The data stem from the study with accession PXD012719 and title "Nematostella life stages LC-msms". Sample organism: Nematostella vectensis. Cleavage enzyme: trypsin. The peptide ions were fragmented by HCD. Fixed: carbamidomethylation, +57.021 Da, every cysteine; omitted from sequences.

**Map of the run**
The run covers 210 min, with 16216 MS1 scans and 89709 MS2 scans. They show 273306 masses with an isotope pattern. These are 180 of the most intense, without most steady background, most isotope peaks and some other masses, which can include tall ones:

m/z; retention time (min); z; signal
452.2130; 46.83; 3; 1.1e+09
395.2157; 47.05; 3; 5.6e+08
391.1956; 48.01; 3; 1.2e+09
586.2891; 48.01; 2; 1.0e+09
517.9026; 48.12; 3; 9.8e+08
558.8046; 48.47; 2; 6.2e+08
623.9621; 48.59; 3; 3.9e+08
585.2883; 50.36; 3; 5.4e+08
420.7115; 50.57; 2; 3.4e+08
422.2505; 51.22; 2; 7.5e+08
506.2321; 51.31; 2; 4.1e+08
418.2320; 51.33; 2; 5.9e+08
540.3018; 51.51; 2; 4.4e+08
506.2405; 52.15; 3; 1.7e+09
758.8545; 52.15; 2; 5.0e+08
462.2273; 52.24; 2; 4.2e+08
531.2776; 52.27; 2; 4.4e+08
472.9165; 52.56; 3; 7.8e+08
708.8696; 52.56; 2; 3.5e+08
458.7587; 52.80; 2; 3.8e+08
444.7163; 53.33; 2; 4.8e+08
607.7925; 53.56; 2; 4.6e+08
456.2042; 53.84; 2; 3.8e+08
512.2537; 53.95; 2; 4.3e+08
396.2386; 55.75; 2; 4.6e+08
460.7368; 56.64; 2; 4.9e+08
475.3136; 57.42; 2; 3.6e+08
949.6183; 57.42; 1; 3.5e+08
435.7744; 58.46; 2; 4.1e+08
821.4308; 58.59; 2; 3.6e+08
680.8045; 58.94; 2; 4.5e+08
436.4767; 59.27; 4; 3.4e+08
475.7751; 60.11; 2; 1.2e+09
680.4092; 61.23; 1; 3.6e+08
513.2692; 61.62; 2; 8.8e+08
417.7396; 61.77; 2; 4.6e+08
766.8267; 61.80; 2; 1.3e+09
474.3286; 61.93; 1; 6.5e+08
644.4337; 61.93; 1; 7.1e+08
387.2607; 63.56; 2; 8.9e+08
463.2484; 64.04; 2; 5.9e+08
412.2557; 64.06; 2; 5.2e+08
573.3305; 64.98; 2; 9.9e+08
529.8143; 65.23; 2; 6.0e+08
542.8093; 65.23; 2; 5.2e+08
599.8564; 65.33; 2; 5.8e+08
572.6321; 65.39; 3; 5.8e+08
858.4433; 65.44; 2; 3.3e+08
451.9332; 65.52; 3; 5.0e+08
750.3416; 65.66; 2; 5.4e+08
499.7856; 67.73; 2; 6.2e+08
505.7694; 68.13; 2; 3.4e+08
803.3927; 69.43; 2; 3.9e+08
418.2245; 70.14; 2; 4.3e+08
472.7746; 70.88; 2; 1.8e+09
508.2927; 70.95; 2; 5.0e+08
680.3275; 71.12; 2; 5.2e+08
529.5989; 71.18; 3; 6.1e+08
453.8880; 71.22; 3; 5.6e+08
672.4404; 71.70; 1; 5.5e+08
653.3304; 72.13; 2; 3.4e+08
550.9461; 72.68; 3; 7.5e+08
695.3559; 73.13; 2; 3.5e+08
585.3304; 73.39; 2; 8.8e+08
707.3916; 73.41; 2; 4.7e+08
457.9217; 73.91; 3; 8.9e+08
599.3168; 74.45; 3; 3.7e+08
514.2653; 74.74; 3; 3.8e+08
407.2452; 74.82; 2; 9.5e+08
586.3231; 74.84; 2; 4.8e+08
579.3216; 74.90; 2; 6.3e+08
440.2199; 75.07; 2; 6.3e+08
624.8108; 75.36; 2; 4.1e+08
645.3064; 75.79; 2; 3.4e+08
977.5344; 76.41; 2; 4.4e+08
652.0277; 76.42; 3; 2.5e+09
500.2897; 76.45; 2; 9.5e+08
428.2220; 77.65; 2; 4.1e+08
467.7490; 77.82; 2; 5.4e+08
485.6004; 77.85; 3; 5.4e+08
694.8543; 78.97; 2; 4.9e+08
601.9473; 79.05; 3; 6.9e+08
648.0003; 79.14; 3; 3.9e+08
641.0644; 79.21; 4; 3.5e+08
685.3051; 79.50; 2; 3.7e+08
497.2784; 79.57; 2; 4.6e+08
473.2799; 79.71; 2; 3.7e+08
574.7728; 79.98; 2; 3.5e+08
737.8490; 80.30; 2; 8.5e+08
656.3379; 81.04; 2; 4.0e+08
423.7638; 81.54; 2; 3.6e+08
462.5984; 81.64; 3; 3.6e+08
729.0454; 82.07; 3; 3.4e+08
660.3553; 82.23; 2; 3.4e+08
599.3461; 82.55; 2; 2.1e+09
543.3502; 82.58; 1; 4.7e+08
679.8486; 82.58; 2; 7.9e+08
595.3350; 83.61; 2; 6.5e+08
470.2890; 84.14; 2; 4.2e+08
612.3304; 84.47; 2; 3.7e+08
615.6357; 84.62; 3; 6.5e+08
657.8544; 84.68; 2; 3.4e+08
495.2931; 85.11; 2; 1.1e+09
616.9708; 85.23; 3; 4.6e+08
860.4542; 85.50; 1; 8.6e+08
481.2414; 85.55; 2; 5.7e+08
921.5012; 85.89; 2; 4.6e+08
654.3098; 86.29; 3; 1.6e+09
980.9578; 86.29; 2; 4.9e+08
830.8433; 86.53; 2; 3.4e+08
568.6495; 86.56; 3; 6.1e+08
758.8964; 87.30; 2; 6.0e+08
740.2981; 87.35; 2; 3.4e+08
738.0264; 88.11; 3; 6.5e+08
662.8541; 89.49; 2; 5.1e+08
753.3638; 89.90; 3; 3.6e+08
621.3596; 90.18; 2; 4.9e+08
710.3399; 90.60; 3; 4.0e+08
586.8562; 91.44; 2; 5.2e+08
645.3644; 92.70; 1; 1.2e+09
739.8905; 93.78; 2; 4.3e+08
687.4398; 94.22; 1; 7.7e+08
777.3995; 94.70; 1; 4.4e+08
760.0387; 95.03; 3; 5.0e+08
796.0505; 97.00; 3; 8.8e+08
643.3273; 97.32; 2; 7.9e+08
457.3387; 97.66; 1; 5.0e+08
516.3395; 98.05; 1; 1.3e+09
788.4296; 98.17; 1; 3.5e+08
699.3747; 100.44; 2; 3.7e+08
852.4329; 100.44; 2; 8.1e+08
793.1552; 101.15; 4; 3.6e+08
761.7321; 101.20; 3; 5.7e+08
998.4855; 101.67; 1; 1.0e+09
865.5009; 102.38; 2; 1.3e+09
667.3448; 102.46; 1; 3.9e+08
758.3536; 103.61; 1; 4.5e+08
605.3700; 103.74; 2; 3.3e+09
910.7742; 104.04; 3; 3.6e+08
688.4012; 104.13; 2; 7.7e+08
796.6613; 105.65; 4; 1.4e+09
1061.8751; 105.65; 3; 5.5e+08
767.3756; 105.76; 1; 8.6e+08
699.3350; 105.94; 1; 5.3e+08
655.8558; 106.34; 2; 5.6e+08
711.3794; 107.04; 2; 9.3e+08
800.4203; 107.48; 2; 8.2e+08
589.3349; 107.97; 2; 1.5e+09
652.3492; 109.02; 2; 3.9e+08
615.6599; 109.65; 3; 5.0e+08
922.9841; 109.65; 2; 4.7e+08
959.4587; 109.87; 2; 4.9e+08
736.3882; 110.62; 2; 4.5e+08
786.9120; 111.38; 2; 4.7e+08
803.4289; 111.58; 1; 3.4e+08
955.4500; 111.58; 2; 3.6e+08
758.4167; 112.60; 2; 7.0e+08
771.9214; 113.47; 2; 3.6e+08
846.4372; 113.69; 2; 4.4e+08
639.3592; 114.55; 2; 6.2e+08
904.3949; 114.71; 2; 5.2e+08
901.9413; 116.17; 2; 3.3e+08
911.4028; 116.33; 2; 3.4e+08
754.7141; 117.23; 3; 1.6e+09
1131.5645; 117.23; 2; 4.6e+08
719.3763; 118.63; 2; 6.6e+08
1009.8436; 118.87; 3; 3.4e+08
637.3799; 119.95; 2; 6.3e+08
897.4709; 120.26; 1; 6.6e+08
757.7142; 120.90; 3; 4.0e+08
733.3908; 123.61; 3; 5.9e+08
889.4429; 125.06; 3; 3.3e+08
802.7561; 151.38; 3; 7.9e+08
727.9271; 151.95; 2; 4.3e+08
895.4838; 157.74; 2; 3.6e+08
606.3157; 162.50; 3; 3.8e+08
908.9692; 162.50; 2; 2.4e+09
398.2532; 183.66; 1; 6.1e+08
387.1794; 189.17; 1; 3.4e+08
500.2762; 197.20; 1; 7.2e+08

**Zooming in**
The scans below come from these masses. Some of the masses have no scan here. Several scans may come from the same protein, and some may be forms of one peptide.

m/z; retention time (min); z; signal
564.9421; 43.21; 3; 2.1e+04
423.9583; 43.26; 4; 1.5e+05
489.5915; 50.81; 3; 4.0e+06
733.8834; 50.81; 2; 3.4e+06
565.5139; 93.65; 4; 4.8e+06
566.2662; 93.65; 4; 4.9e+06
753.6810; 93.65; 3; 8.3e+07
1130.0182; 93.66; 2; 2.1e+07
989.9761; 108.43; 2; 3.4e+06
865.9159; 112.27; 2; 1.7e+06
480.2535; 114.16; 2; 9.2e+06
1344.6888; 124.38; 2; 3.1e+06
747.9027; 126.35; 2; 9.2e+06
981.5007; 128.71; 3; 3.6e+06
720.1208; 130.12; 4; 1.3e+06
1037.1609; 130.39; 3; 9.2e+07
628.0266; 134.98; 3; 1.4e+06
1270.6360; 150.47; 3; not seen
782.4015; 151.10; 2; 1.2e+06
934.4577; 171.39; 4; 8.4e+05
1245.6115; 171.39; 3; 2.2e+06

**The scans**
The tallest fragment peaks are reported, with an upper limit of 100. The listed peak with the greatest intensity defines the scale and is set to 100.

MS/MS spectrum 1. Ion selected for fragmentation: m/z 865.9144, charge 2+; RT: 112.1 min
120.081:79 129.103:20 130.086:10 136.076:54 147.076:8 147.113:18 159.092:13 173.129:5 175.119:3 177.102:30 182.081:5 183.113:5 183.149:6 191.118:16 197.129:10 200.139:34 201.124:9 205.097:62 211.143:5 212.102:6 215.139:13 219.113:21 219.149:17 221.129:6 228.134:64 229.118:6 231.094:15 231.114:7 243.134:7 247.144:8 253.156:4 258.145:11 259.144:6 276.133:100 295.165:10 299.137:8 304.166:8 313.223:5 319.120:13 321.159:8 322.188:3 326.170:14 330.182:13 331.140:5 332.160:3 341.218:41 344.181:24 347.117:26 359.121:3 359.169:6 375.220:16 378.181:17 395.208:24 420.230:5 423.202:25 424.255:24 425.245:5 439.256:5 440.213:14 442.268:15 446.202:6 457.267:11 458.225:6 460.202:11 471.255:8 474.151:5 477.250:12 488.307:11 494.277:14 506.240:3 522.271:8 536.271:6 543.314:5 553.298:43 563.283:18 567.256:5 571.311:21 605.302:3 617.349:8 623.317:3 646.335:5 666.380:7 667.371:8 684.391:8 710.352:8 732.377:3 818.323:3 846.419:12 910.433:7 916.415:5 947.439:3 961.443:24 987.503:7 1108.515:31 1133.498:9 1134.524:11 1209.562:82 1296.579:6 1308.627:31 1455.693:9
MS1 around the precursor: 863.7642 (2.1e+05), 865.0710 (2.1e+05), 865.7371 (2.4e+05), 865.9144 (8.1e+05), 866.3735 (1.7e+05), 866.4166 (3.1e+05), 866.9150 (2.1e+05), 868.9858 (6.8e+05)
Peptide candidates: {"GFAFVTFDNDEIVEK": "secure"}
From: RRM domain-containing protein (NEMVEDRAFT_v1g35532, A7RG33)
Assigned peaks: 147.113 y1, 375.220 y3, 488.307 y4, 617.349 y5, 732.377 y6, 846.419 y7, 961.443 y8, 1108.515 y9, 1209.562 y10, 1308.627 y11, 205.097 b2, 276.133 b3, 423.202 b4, 522.271 b5, 623.317 b6, 129.103 y1-18, 130.086 y1-17, 258.145 y2-18, 605.302 b6-18, 177.102 a2, 395.208 a4, 494.277 a5, 359.121 int. NDE, 120.081 immonium F

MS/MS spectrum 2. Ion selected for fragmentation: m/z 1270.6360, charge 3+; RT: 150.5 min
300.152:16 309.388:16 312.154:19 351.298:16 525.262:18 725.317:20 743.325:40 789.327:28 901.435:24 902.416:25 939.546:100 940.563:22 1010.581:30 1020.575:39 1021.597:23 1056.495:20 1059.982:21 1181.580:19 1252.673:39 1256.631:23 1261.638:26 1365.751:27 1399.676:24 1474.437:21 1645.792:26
Peptide candidates: {"DQVGDDLPQEGTWTGFQSDPVAVLGNAAPTPVDLLGK as its M+2 isotope": "uncertain"}
From: VWFA domain-containing protein (NEMVEDRAFT_v1g245503, A7SIL2), if the peptide is right
Assigned peaks: 939.546 y9, 1010.581 y10, 1252.673 y13, 1365.751 y14, 743.325 b7, 725.317 b7-18, 312.154 int. DPV

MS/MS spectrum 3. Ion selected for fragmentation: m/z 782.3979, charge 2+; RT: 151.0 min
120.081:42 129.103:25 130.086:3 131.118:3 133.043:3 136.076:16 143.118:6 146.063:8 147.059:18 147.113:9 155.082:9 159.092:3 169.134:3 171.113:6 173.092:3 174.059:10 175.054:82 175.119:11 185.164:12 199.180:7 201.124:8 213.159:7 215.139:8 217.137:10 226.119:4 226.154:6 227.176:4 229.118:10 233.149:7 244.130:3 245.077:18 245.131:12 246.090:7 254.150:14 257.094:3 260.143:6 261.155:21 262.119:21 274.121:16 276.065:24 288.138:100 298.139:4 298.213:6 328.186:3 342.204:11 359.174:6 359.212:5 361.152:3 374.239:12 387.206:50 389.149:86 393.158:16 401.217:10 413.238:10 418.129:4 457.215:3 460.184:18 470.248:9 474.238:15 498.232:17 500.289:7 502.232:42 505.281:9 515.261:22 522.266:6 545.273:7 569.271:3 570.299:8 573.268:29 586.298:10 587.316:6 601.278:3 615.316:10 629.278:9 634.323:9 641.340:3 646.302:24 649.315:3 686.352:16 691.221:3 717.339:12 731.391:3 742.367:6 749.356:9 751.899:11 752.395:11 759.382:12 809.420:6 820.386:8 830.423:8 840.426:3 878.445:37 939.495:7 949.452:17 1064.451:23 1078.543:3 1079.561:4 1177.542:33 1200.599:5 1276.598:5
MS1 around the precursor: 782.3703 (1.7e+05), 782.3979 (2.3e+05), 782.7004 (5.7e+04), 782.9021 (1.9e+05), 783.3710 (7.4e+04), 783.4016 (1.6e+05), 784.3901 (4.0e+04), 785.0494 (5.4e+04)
Peptide candidates: {"ICDLIAPGVFNMLT": "secure"}
From: Serpin domain-containing protein (NEMVEDRAFT_v1g122048, A7SKW7)
Assigned peaks: 233.149 y2, 878.445 y8, 274.121 b2, 389.149 b3, 502.232 b4, 615.316 b5, 686.352 b6, 840.426 b8, 939.495 b9, 1200.599 b11, 215.139 y2-18, 361.152 a3, 474.238 a4, 226.119 int. APG, 254.150 int. PGV, 298.213 int. LIA, 342.204 int. DLI, 359.174 int. NML, 393.158 int. FNM, 401.217 int. PGVF, 413.238 int. DLIA, 515.261 int. PGVFN, 646.302 int. PGVFNM, 120.081 immonium F, 133.043 immonium C(cam)

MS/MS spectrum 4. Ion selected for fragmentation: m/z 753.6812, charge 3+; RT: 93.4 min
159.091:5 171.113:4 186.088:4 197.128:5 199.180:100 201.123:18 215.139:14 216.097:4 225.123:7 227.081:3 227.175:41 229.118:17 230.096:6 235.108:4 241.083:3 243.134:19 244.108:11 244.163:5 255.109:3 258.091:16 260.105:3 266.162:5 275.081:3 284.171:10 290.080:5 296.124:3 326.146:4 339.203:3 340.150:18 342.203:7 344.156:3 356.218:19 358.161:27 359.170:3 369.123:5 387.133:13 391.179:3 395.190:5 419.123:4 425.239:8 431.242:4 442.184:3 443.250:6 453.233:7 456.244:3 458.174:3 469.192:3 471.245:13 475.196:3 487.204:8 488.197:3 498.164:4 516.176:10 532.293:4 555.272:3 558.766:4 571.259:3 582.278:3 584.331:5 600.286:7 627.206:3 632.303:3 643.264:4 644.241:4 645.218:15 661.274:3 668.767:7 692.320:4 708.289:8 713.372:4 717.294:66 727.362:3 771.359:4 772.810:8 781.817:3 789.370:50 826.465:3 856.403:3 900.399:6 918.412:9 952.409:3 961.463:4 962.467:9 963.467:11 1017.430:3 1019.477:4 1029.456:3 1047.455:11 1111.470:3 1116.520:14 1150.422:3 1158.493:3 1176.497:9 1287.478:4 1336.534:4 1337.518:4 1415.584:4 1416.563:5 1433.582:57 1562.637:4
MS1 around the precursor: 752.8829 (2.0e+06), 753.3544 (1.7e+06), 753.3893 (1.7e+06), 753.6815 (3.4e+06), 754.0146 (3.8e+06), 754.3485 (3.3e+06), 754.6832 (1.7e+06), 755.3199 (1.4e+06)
Peptide candidates: {"LIELDLEPCEEEPCTFHK": "secure"}
From: Niemann-Pick type C2 sterol transporter 4 (npc2-4, A0A977T6B6)
Assigned peaks: 284.171 y2, 431.242 y3, 532.293 y4, 692.320 y5, 789.370 y6, 395.190 y6(2+), 918.412 y7, 1047.455 y8, 1176.497 y9, 1336.534 y10, 668.767 y10(2+), 1433.582 y11, 717.294 y11(2+), 1562.637 y12, 781.817 y12(2+), 952.409 y15(2+), 227.175 b2, 356.218 b3, 584.331 b5, 826.465 b7, 266.162 y2-18, 771.359 y6-18, 900.399 y7-18, 1029.456 y8-18, 1158.493 y9-18, 1415.584 y11-18, 1416.563 y11-17, 708.289 y11-18(2+), 772.810 y12-18(2+), 199.180 a2, 201.123 int. LD-28, 215.139 int. IE-28, 225.123 int. IE-18, 229.118 int. LD, 230.096 int. PC-28, 243.134 int. IE, 258.091 int. PC, 290.080 int. CE, 340.150 int. ELD-18, 342.203 int. LDL, 358.161 int. ELD, 369.123 int. EPC-18, 387.133 int. EPC, 419.123 int. CEE, 471.245 int. IELD, 516.176 int. EPCE, 643.264 int. PCTFH, 645.218 int. PCEEE

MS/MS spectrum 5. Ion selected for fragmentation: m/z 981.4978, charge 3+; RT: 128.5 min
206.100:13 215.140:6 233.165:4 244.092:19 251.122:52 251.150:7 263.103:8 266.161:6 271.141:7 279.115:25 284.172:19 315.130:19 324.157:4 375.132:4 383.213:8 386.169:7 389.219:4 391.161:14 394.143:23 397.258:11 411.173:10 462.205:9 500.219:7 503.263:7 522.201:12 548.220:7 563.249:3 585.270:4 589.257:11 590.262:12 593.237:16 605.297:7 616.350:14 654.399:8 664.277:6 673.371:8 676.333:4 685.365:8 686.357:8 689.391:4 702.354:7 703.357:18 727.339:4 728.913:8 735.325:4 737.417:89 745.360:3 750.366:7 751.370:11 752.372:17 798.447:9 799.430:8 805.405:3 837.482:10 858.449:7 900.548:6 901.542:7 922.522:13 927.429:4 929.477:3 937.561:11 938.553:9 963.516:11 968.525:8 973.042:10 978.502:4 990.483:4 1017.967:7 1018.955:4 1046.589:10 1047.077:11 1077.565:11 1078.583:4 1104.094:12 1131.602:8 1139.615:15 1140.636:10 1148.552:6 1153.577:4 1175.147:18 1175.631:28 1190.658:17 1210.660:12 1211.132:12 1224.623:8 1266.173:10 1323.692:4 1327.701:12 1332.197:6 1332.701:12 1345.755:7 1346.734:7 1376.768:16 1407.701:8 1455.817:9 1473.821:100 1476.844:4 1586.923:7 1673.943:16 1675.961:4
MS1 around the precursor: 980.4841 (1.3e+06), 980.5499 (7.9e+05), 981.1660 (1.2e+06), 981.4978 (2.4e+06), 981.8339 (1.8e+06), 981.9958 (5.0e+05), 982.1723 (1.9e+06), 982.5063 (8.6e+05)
Peptide candidates: {"MFDQAAADFTGISLPPEHLFVSAVLHK as its M+1 isotope": "secure"}
From: Serpin domain-containing protein (NEMVEDRAFT_v1g122048, A7SKW7)
Assigned peaks: 284.172 y2, 397.258 y3, 654.399 y6, 1376.768 y12, 1473.821 y13, 737.417 y13(2+), 1586.923 y14, 1673.943 y15, 837.482 y15(2+), 922.522 y17(2+), 973.042 y18(2+), 1046.589 y19(2+), 1104.094 y20(2+), 1139.615 y21(2+), 1175.147 y22(2+), 1210.660 y23(2+), 1332.197 y25(2+), 279.115 b2, 394.143 b3, 522.201 b4, 593.237 b5, 664.277 b6, 735.325 b7, 266.161 y2-18, 1455.817 y13-18, 728.913 y13-17(2+), 1266.173 y24-17(2+), 1323.692 y25-17(2+), 251.122 a2, 244.092 int. DQ, 251.150 int. HL, 263.103 int. FD, 271.141 int. QAA, 315.130 int. DQA, 324.157 int. PPE, 386.169 int. DQAA, 391.161 int. FDQ, 1332.701 y25(2+) iso1

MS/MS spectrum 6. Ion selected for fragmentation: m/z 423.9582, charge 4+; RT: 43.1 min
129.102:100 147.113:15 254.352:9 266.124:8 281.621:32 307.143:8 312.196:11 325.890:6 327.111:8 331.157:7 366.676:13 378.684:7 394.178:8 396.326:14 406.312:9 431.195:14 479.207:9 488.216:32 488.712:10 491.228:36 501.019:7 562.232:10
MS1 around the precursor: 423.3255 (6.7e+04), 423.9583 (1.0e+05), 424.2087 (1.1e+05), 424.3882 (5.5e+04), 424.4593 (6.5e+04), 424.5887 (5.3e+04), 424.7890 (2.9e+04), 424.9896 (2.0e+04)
Peptide candidates: {"HSAEHVAENVKPSCK": "secure"}
From: Acetylserotonin O-methyltransferase (NEMVEDRAFT_v1g191334, A7SMH0)
Assigned peaks: 147.113 y1, 307.143 y2, 394.178 y3, 491.228 y4, 562.232 b5, 281.621 b5(2+), 331.157 b6(2+), 366.676 b7(2+), 431.195 b8(2+), 488.216 b9(2+), 129.102 y1-18, 479.207 b9-18(2+)

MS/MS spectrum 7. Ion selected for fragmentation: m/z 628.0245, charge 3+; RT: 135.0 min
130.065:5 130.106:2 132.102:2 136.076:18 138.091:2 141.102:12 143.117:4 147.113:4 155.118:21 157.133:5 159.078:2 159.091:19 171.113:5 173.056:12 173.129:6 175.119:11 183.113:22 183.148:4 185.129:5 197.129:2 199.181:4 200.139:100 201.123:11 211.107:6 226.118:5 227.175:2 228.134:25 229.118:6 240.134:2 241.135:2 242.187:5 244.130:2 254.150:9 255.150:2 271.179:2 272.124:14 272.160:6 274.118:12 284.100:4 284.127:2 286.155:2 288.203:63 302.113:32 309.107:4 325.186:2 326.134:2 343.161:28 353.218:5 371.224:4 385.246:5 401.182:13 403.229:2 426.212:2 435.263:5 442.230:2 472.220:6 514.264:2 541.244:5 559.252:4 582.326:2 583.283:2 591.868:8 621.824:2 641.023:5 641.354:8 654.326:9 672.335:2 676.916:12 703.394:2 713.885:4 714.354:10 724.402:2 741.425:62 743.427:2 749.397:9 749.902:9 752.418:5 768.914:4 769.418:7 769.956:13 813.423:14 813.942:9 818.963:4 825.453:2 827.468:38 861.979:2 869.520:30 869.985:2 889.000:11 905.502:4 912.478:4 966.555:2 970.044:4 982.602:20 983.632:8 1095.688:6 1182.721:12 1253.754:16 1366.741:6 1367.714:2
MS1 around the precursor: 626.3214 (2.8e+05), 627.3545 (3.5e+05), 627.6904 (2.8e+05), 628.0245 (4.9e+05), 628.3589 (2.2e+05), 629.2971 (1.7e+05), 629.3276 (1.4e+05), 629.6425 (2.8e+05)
Peptide candidates: {"NIDWVASLIKPLQDLR as its M+1 isotope": "secure"}
From: VWFA domain-containing protein (NEMVEDRAFT_v1g245503, A7SIL2)
Assigned peaks: 175.119 y1, 288.203 y2, 403.229 y3, 741.425 y6, 869.520 y7, 435.263 y7(2+), 982.602 y8, 1095.688 y9, 1182.721 y10, 591.868 y10(2+), 1253.754 y11, 676.916 y12(2+), 769.956 y13(2+), 827.468 y14(2+), 228.134 b2, 343.161 b3, 271.179 y2-17, 514.264 y4-17, 724.402 y6-17, 818.963 y14-17(2+), 211.107 b2-17, 326.134 b3-17, 200.139 a2, 143.117 int. VA-28, 159.078 int. AS, 171.113 int. VA, 173.129 int. SL-28, 183.113 int. SL-18, 199.181 int. LI-28, 201.123 int. SL, 227.175 int. LI, 229.118 int. ID, 242.187 int. IK, 254.150 int. ASL-18, 272.160 int. ASL, 274.118 int. DW-28, 286.155 int. WV, 302.113 int. DW, 385.246 int. ASLI, 401.182 int. DWV, 472.220 int. DWVA, 159.091 immonium W

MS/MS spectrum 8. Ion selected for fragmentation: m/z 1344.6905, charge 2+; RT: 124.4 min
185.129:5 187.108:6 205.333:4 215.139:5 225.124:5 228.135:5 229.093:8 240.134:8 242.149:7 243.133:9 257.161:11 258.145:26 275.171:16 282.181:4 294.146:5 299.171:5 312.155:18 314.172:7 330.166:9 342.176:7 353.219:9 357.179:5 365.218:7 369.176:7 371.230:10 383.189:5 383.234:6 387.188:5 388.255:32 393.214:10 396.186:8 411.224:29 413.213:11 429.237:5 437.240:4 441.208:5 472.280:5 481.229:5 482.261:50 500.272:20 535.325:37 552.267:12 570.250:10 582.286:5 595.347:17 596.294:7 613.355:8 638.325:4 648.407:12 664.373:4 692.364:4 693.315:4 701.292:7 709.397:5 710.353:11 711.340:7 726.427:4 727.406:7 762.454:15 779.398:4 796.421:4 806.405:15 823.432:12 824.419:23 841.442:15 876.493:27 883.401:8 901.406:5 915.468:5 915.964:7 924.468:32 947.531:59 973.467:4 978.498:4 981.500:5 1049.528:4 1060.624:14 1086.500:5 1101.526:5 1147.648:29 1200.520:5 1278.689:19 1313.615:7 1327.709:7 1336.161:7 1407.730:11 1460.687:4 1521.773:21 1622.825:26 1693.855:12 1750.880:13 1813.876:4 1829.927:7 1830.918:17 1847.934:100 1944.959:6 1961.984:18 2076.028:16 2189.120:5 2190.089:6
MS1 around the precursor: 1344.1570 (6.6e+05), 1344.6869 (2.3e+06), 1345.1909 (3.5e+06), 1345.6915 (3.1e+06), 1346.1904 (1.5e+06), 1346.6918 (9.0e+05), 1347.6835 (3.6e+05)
Peptide candidates: {"ELSVALNNPGATNEMSIANNLFLQK": "secure"}
From: Serpin domain-containing protein (NEMVEDRAFT_v1g122048, A7SKW7)
Assigned peaks: 275.171 y2, 388.255 y3, 535.325 y4, 648.407 y5, 762.454 y6, 876.493 y7, 947.531 y8, 1060.624 y9, 1147.648 y10, 1278.689 y11, 1407.730 y12, 1521.773 y13, 1622.825 y14, 1693.855 y15, 1750.880 y16, 1847.934 y17, 924.468 y17(2+), 1961.984 y18, 981.500 y18(2+), 2076.028 y19, 2189.120 y20, 243.133 b2, 330.166 b3, 429.237 b4, 500.272 b5, 613.355 b6, 727.406 b7, 841.442 b8, 257.161 y2-18, 258.145 y2-17, 371.230 y3-17, 1829.927 y17-18, 1830.918 y17-17, 915.468 y17-18(2+), 915.964 y17-17(2+), 1944.959 y18-17, 225.124 b2-18, 312.155 b3-18, 411.224 b4-18, 482.261 b5-18, 595.347 b6-18, 823.432 b8-18, 824.419 b8-17, 978.498 b10-17, 1049.528 b11-17, 215.139 a2, 472.280 a5, 185.129 int. AL, 187.108 int. SV, 228.135 int. LN, 229.093 int. NN, 242.149 int. LQ, 299.171 int. ALN, 342.176 int. LNN, 413.213 int. ALNN, 441.208 int. PGATN, 570.250 int. PGATNE

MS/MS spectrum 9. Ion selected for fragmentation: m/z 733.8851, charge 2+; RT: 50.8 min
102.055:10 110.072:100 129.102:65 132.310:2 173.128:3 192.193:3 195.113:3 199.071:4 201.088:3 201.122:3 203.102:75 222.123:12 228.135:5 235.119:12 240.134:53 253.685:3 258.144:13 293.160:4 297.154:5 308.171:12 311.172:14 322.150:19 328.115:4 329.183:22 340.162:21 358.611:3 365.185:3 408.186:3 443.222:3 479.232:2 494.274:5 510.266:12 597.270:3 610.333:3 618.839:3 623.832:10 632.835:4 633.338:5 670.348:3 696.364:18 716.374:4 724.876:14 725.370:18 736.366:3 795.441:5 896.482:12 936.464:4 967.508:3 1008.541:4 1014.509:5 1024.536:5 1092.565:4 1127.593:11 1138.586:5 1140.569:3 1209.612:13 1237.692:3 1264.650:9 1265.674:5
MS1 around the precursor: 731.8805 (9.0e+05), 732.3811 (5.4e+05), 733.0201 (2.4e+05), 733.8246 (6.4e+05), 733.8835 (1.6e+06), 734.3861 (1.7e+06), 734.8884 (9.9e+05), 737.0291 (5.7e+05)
Peptide candidates: {"EKANGATVSVGIHPS": "secure"}
From: KOW domain-containing protein (NEMVEDRAFT_v1g236320, A7RGT2)
Assigned peaks: 203.102 y2, 340.162 y3, 510.266 y5, 696.364 y7, 795.441 y8, 896.482 y9, 967.508 y10, 1024.536 y11, 1138.586 y12, 1209.612 y13, 258.144 b2, 329.183 b3, 443.222 b4, 1014.509 b11, 1127.593 b12, 1264.650 b13, 632.835 b13(2+), 322.150 y3-18, 240.134 b2-18, 311.172 b3-18, 623.832 b13-18(2+), 102.055 a1, 724.876 p-18(2+), 725.370 p-17(2+), 173.128 int. TV-28, 201.122 int. TV, 235.119 int. HP, 308.171 int. GIH, 110.072 immonium H, 633.338 b13(2+) iso1

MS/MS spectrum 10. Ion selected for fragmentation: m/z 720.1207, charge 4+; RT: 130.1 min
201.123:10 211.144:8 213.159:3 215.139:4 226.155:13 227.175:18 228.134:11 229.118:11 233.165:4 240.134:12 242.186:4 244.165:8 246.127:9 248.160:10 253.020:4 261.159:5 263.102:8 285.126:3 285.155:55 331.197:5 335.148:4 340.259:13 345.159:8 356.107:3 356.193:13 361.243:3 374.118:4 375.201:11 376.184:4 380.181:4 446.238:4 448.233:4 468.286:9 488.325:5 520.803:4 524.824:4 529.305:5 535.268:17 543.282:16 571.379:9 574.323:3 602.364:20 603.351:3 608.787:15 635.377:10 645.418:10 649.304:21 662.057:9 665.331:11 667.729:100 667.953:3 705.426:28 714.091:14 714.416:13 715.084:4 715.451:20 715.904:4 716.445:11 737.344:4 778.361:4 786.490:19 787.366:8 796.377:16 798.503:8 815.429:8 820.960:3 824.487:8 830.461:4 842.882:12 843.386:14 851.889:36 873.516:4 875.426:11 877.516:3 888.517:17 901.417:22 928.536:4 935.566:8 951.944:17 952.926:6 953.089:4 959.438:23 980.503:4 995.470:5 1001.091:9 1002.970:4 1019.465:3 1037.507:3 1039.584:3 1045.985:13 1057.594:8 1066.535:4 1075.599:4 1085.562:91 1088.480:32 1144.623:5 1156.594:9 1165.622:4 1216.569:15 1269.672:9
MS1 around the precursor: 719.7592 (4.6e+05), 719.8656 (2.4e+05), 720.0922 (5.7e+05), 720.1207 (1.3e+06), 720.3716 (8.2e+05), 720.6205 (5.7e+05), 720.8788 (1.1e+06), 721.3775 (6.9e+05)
Peptide candidates: {"KIFVGGLASTTVEEDIKEYFNSLCR as its M+1 isotope": "secure"}
From: RRM domain-containing protein (NEMVEDRAFT_v1g35532, A7RG33)
Assigned peaks: 335.148 y2, 448.233 y3, 535.268 y4, 649.304 y5, 796.377 y6, 959.438 y7, 1088.480 y8, 1216.569 y9, 608.787 y9(2+), 665.331 y10(2+), 787.366 y12(2+), 851.889 y13(2+), 901.417 y14(2+), 951.944 y15(2+), 1045.985 y17(2+), 242.186 b2, 488.325 b4, 602.364 b6, 715.451 b7, 786.490 b8, 873.516 b9, 1075.599 b11, 778.361 y6-18, 842.882 y13-18(2+), 843.386 y13-17(2+), 1057.594 b11-18, 529.305 b11-18(2+), 228.134 int. GGL, 356.107 int. EED-18, 374.118 int. EED

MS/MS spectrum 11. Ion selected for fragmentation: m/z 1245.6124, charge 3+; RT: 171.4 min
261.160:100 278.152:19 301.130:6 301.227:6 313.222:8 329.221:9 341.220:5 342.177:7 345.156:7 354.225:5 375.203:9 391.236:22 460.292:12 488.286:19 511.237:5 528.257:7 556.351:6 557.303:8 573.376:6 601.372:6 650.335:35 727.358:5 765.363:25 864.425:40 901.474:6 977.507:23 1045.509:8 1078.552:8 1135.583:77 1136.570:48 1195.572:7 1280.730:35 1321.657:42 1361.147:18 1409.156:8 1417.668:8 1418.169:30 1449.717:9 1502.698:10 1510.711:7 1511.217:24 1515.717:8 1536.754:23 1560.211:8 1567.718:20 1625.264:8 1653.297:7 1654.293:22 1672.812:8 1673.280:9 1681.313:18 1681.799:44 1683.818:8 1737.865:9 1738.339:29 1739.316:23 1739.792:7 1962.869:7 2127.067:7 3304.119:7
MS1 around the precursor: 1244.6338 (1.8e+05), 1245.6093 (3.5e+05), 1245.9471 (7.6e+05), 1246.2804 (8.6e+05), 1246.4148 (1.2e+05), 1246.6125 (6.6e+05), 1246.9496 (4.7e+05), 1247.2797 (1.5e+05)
Peptide candidates: {"IFIGGLNWNTTEEGLKDYFSQWGTIVDCVIMK": "secure"}
From: RRM domain-containing protein (NEMVEDRAFT_v1g35532, A7RG33)
Assigned peaks: 278.152 y2, 391.236 y3, 650.335 y5, 765.363 y6, 864.425 y7, 977.507 y8, 1078.552 y9, 1135.583 y10, 1321.657 y11, 1449.717 y12, 1536.754 y13, 1683.818 y14, 1045.509 y17(2+), 1417.668 y24(2+), 1510.711 y25(2+), 1567.718 y26(2+), 1681.313 y29(2+), 1737.865 y30(2+), 261.160 b2, 488.286 b5, 601.372 b6, 1672.812 b29(2+), 1409.156 y24-17(2+), 1515.717 b14-17, 460.292 a5, 573.376 a6, 301.130 int. NW, 341.220 int. IGGL, 342.177 int. GGLN, 345.156 int. WGT, 375.203 int. FIGG, 528.257 int. LNWN, 1511.217 y25(2+) iso1

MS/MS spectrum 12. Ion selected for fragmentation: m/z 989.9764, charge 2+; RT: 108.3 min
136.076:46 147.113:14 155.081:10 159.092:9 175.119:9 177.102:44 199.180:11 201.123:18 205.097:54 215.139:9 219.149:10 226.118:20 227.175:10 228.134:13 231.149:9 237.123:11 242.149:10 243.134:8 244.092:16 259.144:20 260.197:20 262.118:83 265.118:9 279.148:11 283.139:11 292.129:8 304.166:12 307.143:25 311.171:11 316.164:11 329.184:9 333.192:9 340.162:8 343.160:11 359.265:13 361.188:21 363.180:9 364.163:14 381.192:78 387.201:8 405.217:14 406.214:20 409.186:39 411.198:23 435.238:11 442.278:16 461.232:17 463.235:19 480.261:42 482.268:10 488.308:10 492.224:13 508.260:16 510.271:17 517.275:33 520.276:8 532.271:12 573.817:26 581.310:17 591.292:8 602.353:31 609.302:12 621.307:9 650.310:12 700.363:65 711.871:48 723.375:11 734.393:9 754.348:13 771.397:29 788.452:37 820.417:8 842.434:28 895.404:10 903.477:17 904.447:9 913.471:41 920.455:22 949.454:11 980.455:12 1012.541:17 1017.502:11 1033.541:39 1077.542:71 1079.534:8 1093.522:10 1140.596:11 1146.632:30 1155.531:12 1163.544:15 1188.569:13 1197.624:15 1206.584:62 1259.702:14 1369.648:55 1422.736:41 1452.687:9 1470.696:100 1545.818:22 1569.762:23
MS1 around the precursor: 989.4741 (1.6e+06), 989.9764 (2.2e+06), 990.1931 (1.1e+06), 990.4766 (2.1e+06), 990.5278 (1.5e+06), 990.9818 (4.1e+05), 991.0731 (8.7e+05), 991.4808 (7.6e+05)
Peptide candidates: {"GFGFVTYESSDSVNEVLK as its M+1 isotope": "secure"}
From: RRM domain-containing protein (NEMVEDRAFT_v1g35532, A7RG33)
Assigned peaks: 147.113 y1, 260.197 y2, 359.265 y3, 488.308 y4, 602.353 y5, 788.452 y7, 903.477 y8, 1077.542 y10, 1206.584 y11, 1369.648 y12, 1470.696 y13, 1569.762 y14, 205.097 b2, 262.118 b3, 409.186 b4, 508.260 b5, 609.302 b6, 1188.569 y11-18, 1452.687 y13-18, 591.292 b6-18, 177.102 a2, 381.192 a4, 480.261 a5, 581.310 a6, 304.166 int. GFV, 343.160 int. VNE, 136.076 immonium Y

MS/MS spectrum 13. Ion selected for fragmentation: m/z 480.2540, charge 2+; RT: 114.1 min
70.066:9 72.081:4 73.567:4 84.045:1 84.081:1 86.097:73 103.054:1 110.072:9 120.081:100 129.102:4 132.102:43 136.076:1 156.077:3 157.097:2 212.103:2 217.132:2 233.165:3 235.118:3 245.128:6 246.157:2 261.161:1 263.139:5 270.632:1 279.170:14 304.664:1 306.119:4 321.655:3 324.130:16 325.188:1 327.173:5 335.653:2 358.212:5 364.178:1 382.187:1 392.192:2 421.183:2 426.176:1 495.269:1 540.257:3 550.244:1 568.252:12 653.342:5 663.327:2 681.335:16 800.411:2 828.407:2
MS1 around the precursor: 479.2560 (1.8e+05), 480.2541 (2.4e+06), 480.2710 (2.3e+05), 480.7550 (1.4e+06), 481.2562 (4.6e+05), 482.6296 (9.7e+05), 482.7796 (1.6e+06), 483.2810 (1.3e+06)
Peptide candidates: {"ADHPFLFL": "secure"}
From: Serpin domain-containing protein (NEMVEDRAFT_v1g122048, A7SKW7)
Assigned peaks: 132.102 y1, 279.170 y2, 324.130 b3, 421.183 b4, 568.252 b5, 681.335 b6, 828.407 b7, 261.161 y2-18, 306.119 b3-18, 550.244 b5-18, 663.327 b6-18, 540.257 a5, 653.342 a6, 800.411 a7, 217.132 int. PF-28, 235.118 int. HP, 245.128 int. PF, 358.212 int. PFL, 382.187 int. HPF, 495.269 int. HPFL, 70.066 immonium P, 86.097 immonium L/I, 110.072 immonium H, 120.081 immonium F

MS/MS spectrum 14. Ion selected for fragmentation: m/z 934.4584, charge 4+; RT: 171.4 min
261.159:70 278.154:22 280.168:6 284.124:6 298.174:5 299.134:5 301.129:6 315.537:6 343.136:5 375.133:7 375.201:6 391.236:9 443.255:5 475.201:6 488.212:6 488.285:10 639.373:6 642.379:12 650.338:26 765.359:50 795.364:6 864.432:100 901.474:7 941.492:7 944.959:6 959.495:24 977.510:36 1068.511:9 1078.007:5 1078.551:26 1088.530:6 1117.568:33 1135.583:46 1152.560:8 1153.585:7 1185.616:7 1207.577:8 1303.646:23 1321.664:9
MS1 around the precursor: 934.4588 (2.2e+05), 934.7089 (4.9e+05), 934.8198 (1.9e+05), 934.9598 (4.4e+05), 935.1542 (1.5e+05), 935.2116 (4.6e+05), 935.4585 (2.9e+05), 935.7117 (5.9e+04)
Same neutral mass as scan 11, at another charge and at about the same time. Shared peaks include scan 11's y3, y5, y6, y7, y8, y9, y10 and y11.
Peptide candidates: {"IFIGGLNWNTTEEGLKDYFSQWGTIVDCVIMK": "probable"}
From: RRM domain-containing protein (NEMVEDRAFT_v1g35532, A7RG33)
Assigned peaks: 278.154 y2, 391.236 y3, 650.338 y5, 765.359 y6, 864.432 y7, 977.510 y8, 1078.551 y9, 1135.583 y10, 1321.664 y11, 261.159 b2, 488.285 b5, 944.959 b17(2+), 1207.577 b21(2+), 959.495 y8-18, 1117.568 y10-18, 1303.646 y11-18, 301.129 int. NW, 375.133 int. VDC, 375.201 int. FIGG, 488.212 int. IVDC

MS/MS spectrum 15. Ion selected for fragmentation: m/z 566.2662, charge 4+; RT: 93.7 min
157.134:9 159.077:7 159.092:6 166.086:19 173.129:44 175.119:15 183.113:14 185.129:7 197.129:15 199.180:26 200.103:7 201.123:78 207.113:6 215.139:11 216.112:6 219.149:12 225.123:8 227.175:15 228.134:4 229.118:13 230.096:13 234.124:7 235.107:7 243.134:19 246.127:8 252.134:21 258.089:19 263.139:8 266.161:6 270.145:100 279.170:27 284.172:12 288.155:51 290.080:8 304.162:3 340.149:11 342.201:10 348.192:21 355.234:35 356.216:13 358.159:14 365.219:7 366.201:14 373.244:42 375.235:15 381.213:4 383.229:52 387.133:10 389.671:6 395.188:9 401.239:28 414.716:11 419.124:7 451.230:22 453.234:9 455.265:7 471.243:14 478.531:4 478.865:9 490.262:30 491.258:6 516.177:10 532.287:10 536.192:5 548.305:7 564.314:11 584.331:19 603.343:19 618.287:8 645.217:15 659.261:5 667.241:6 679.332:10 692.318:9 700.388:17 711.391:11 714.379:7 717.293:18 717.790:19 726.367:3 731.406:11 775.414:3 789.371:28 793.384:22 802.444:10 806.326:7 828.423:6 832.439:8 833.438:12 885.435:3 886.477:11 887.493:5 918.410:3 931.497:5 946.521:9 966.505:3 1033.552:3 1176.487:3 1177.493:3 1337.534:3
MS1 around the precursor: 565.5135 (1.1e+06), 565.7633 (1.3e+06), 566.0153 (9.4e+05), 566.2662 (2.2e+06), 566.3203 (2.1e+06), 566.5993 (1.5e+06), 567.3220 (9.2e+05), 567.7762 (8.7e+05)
Peptide candidates: {"LIELDLEPCEEEPCTFHK as its M+3 isotope": "probable"}
From: Niemann-Pick type C2 sterol transporter 4 (npc2-4, A0A977T6B6)
Assigned peaks: 284.172 y2, 532.287 y4, 692.318 y5, 789.371 y6, 395.188 y6(2+), 918.410 y7, 1176.487 y9, 717.293 y11(2+), 478.531 y11(3+), 227.175 b2, 356.216 b3, 584.331 b5, 266.161 y2-18, 199.180 a2, 478.865 y11(3+) iso1, 717.790 y11(2+) iso1, 1177.493 y9 iso1

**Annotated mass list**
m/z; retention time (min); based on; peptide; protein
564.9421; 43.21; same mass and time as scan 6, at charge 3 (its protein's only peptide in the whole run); HSAEHVAENVKPSCK; Acetylserotonin O-methyltransferase (A7SMH0) (rests on one peptide)
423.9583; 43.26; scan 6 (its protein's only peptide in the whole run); HSAEHVAENVKPSCK; Acetylserotonin O-methyltransferase (A7SMH0) (rests on one peptide)
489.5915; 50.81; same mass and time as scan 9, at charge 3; EKANGATVSVGIHPS; KOW domain-containing protein (A7RGT2)
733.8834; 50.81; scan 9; EKANGATVSVGIHPS; KOW domain-containing protein (A7RGT2)
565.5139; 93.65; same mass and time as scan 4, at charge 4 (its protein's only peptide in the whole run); LIELDLEPCEEEPCTFHK; npc2-4 (rests on one peptide)
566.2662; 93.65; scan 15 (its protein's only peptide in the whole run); LIELDLEPCEEEPCTFHK as its M+3 isotope; npc2-4 (rests on one peptide)
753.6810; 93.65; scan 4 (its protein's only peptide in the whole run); LIELDLEPCEEEPCTFHK; npc2-4 (rests on one peptide)
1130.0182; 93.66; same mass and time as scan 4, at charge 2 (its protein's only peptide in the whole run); LIELDLEPCEEEPCTFHK; npc2-4 (rests on one peptide)
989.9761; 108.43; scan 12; GFGFVTYESSDSVNEVLK as its M+1 isotope; RRM domain-containing protein (A7RG33)
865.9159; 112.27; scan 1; GFAFVTFDNDEIVEK; RRM domain-containing protein (A7RG33)
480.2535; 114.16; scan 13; ADHPFLFL; Serpin domain-containing protein (A7SKW7)
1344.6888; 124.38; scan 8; ELSVALNNPGATNEMSIANNLFLQK; Serpin domain-containing protein (A7SKW7)
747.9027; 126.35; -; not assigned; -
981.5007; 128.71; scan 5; MFDQAAADFTGISLPPEHLFVSAVLHK as its M+1 isotope; Serpin domain-containing protein (A7SKW7)
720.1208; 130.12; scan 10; KIFVGGLASTTVEEDIKEYFNSLCR as its M+1 isotope; RRM domain-containing protein (A7RG33)
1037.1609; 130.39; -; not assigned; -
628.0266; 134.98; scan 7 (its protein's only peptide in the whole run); NIDWVASLIKPLQDLR as its M+1 isotope; VWFA domain-containing protein (A7SIL2) (rests on one peptide)
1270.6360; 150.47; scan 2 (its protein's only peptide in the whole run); DQVGDDLPQEGTWTGFQSDPVAVLGNAAPTPVDLLGK as its M+2 isotope (uncertain); VWFA domain-containing protein (A7SIL2), if the peptide is right (rests on one peptide)
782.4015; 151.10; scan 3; ICDLIAPGVFNMLT; Serpin domain-containing protein (A7SKW7)
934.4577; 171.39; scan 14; IFIGGLNWNTTEEGLKDYFSQWGTIVDCVIMK; RRM domain-containing protein (A7RG33)
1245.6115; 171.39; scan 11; IFIGGLNWNTTEEGLKDYFSQWGTIVDCVIMK; RRM domain-containing protein (A7RG33)

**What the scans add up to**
- Scans 1, 10, 11, 12 and 14: 4 peptides of RRM domain-containing protein (NEMVEDRAFT_v1g35532, A7RG33). These scans cover residues 2-33, 40-57, 90-114 and 138-152 of its 177 residues.
- Scans 3, 5, 8 and 13: 4 peptides of Serpin domain-containing protein (NEMVEDRAFT_v1g122048, A7SKW7). These scans cover residues 65-89, 137-150, 286-312 and 347-354 of its 374 residues.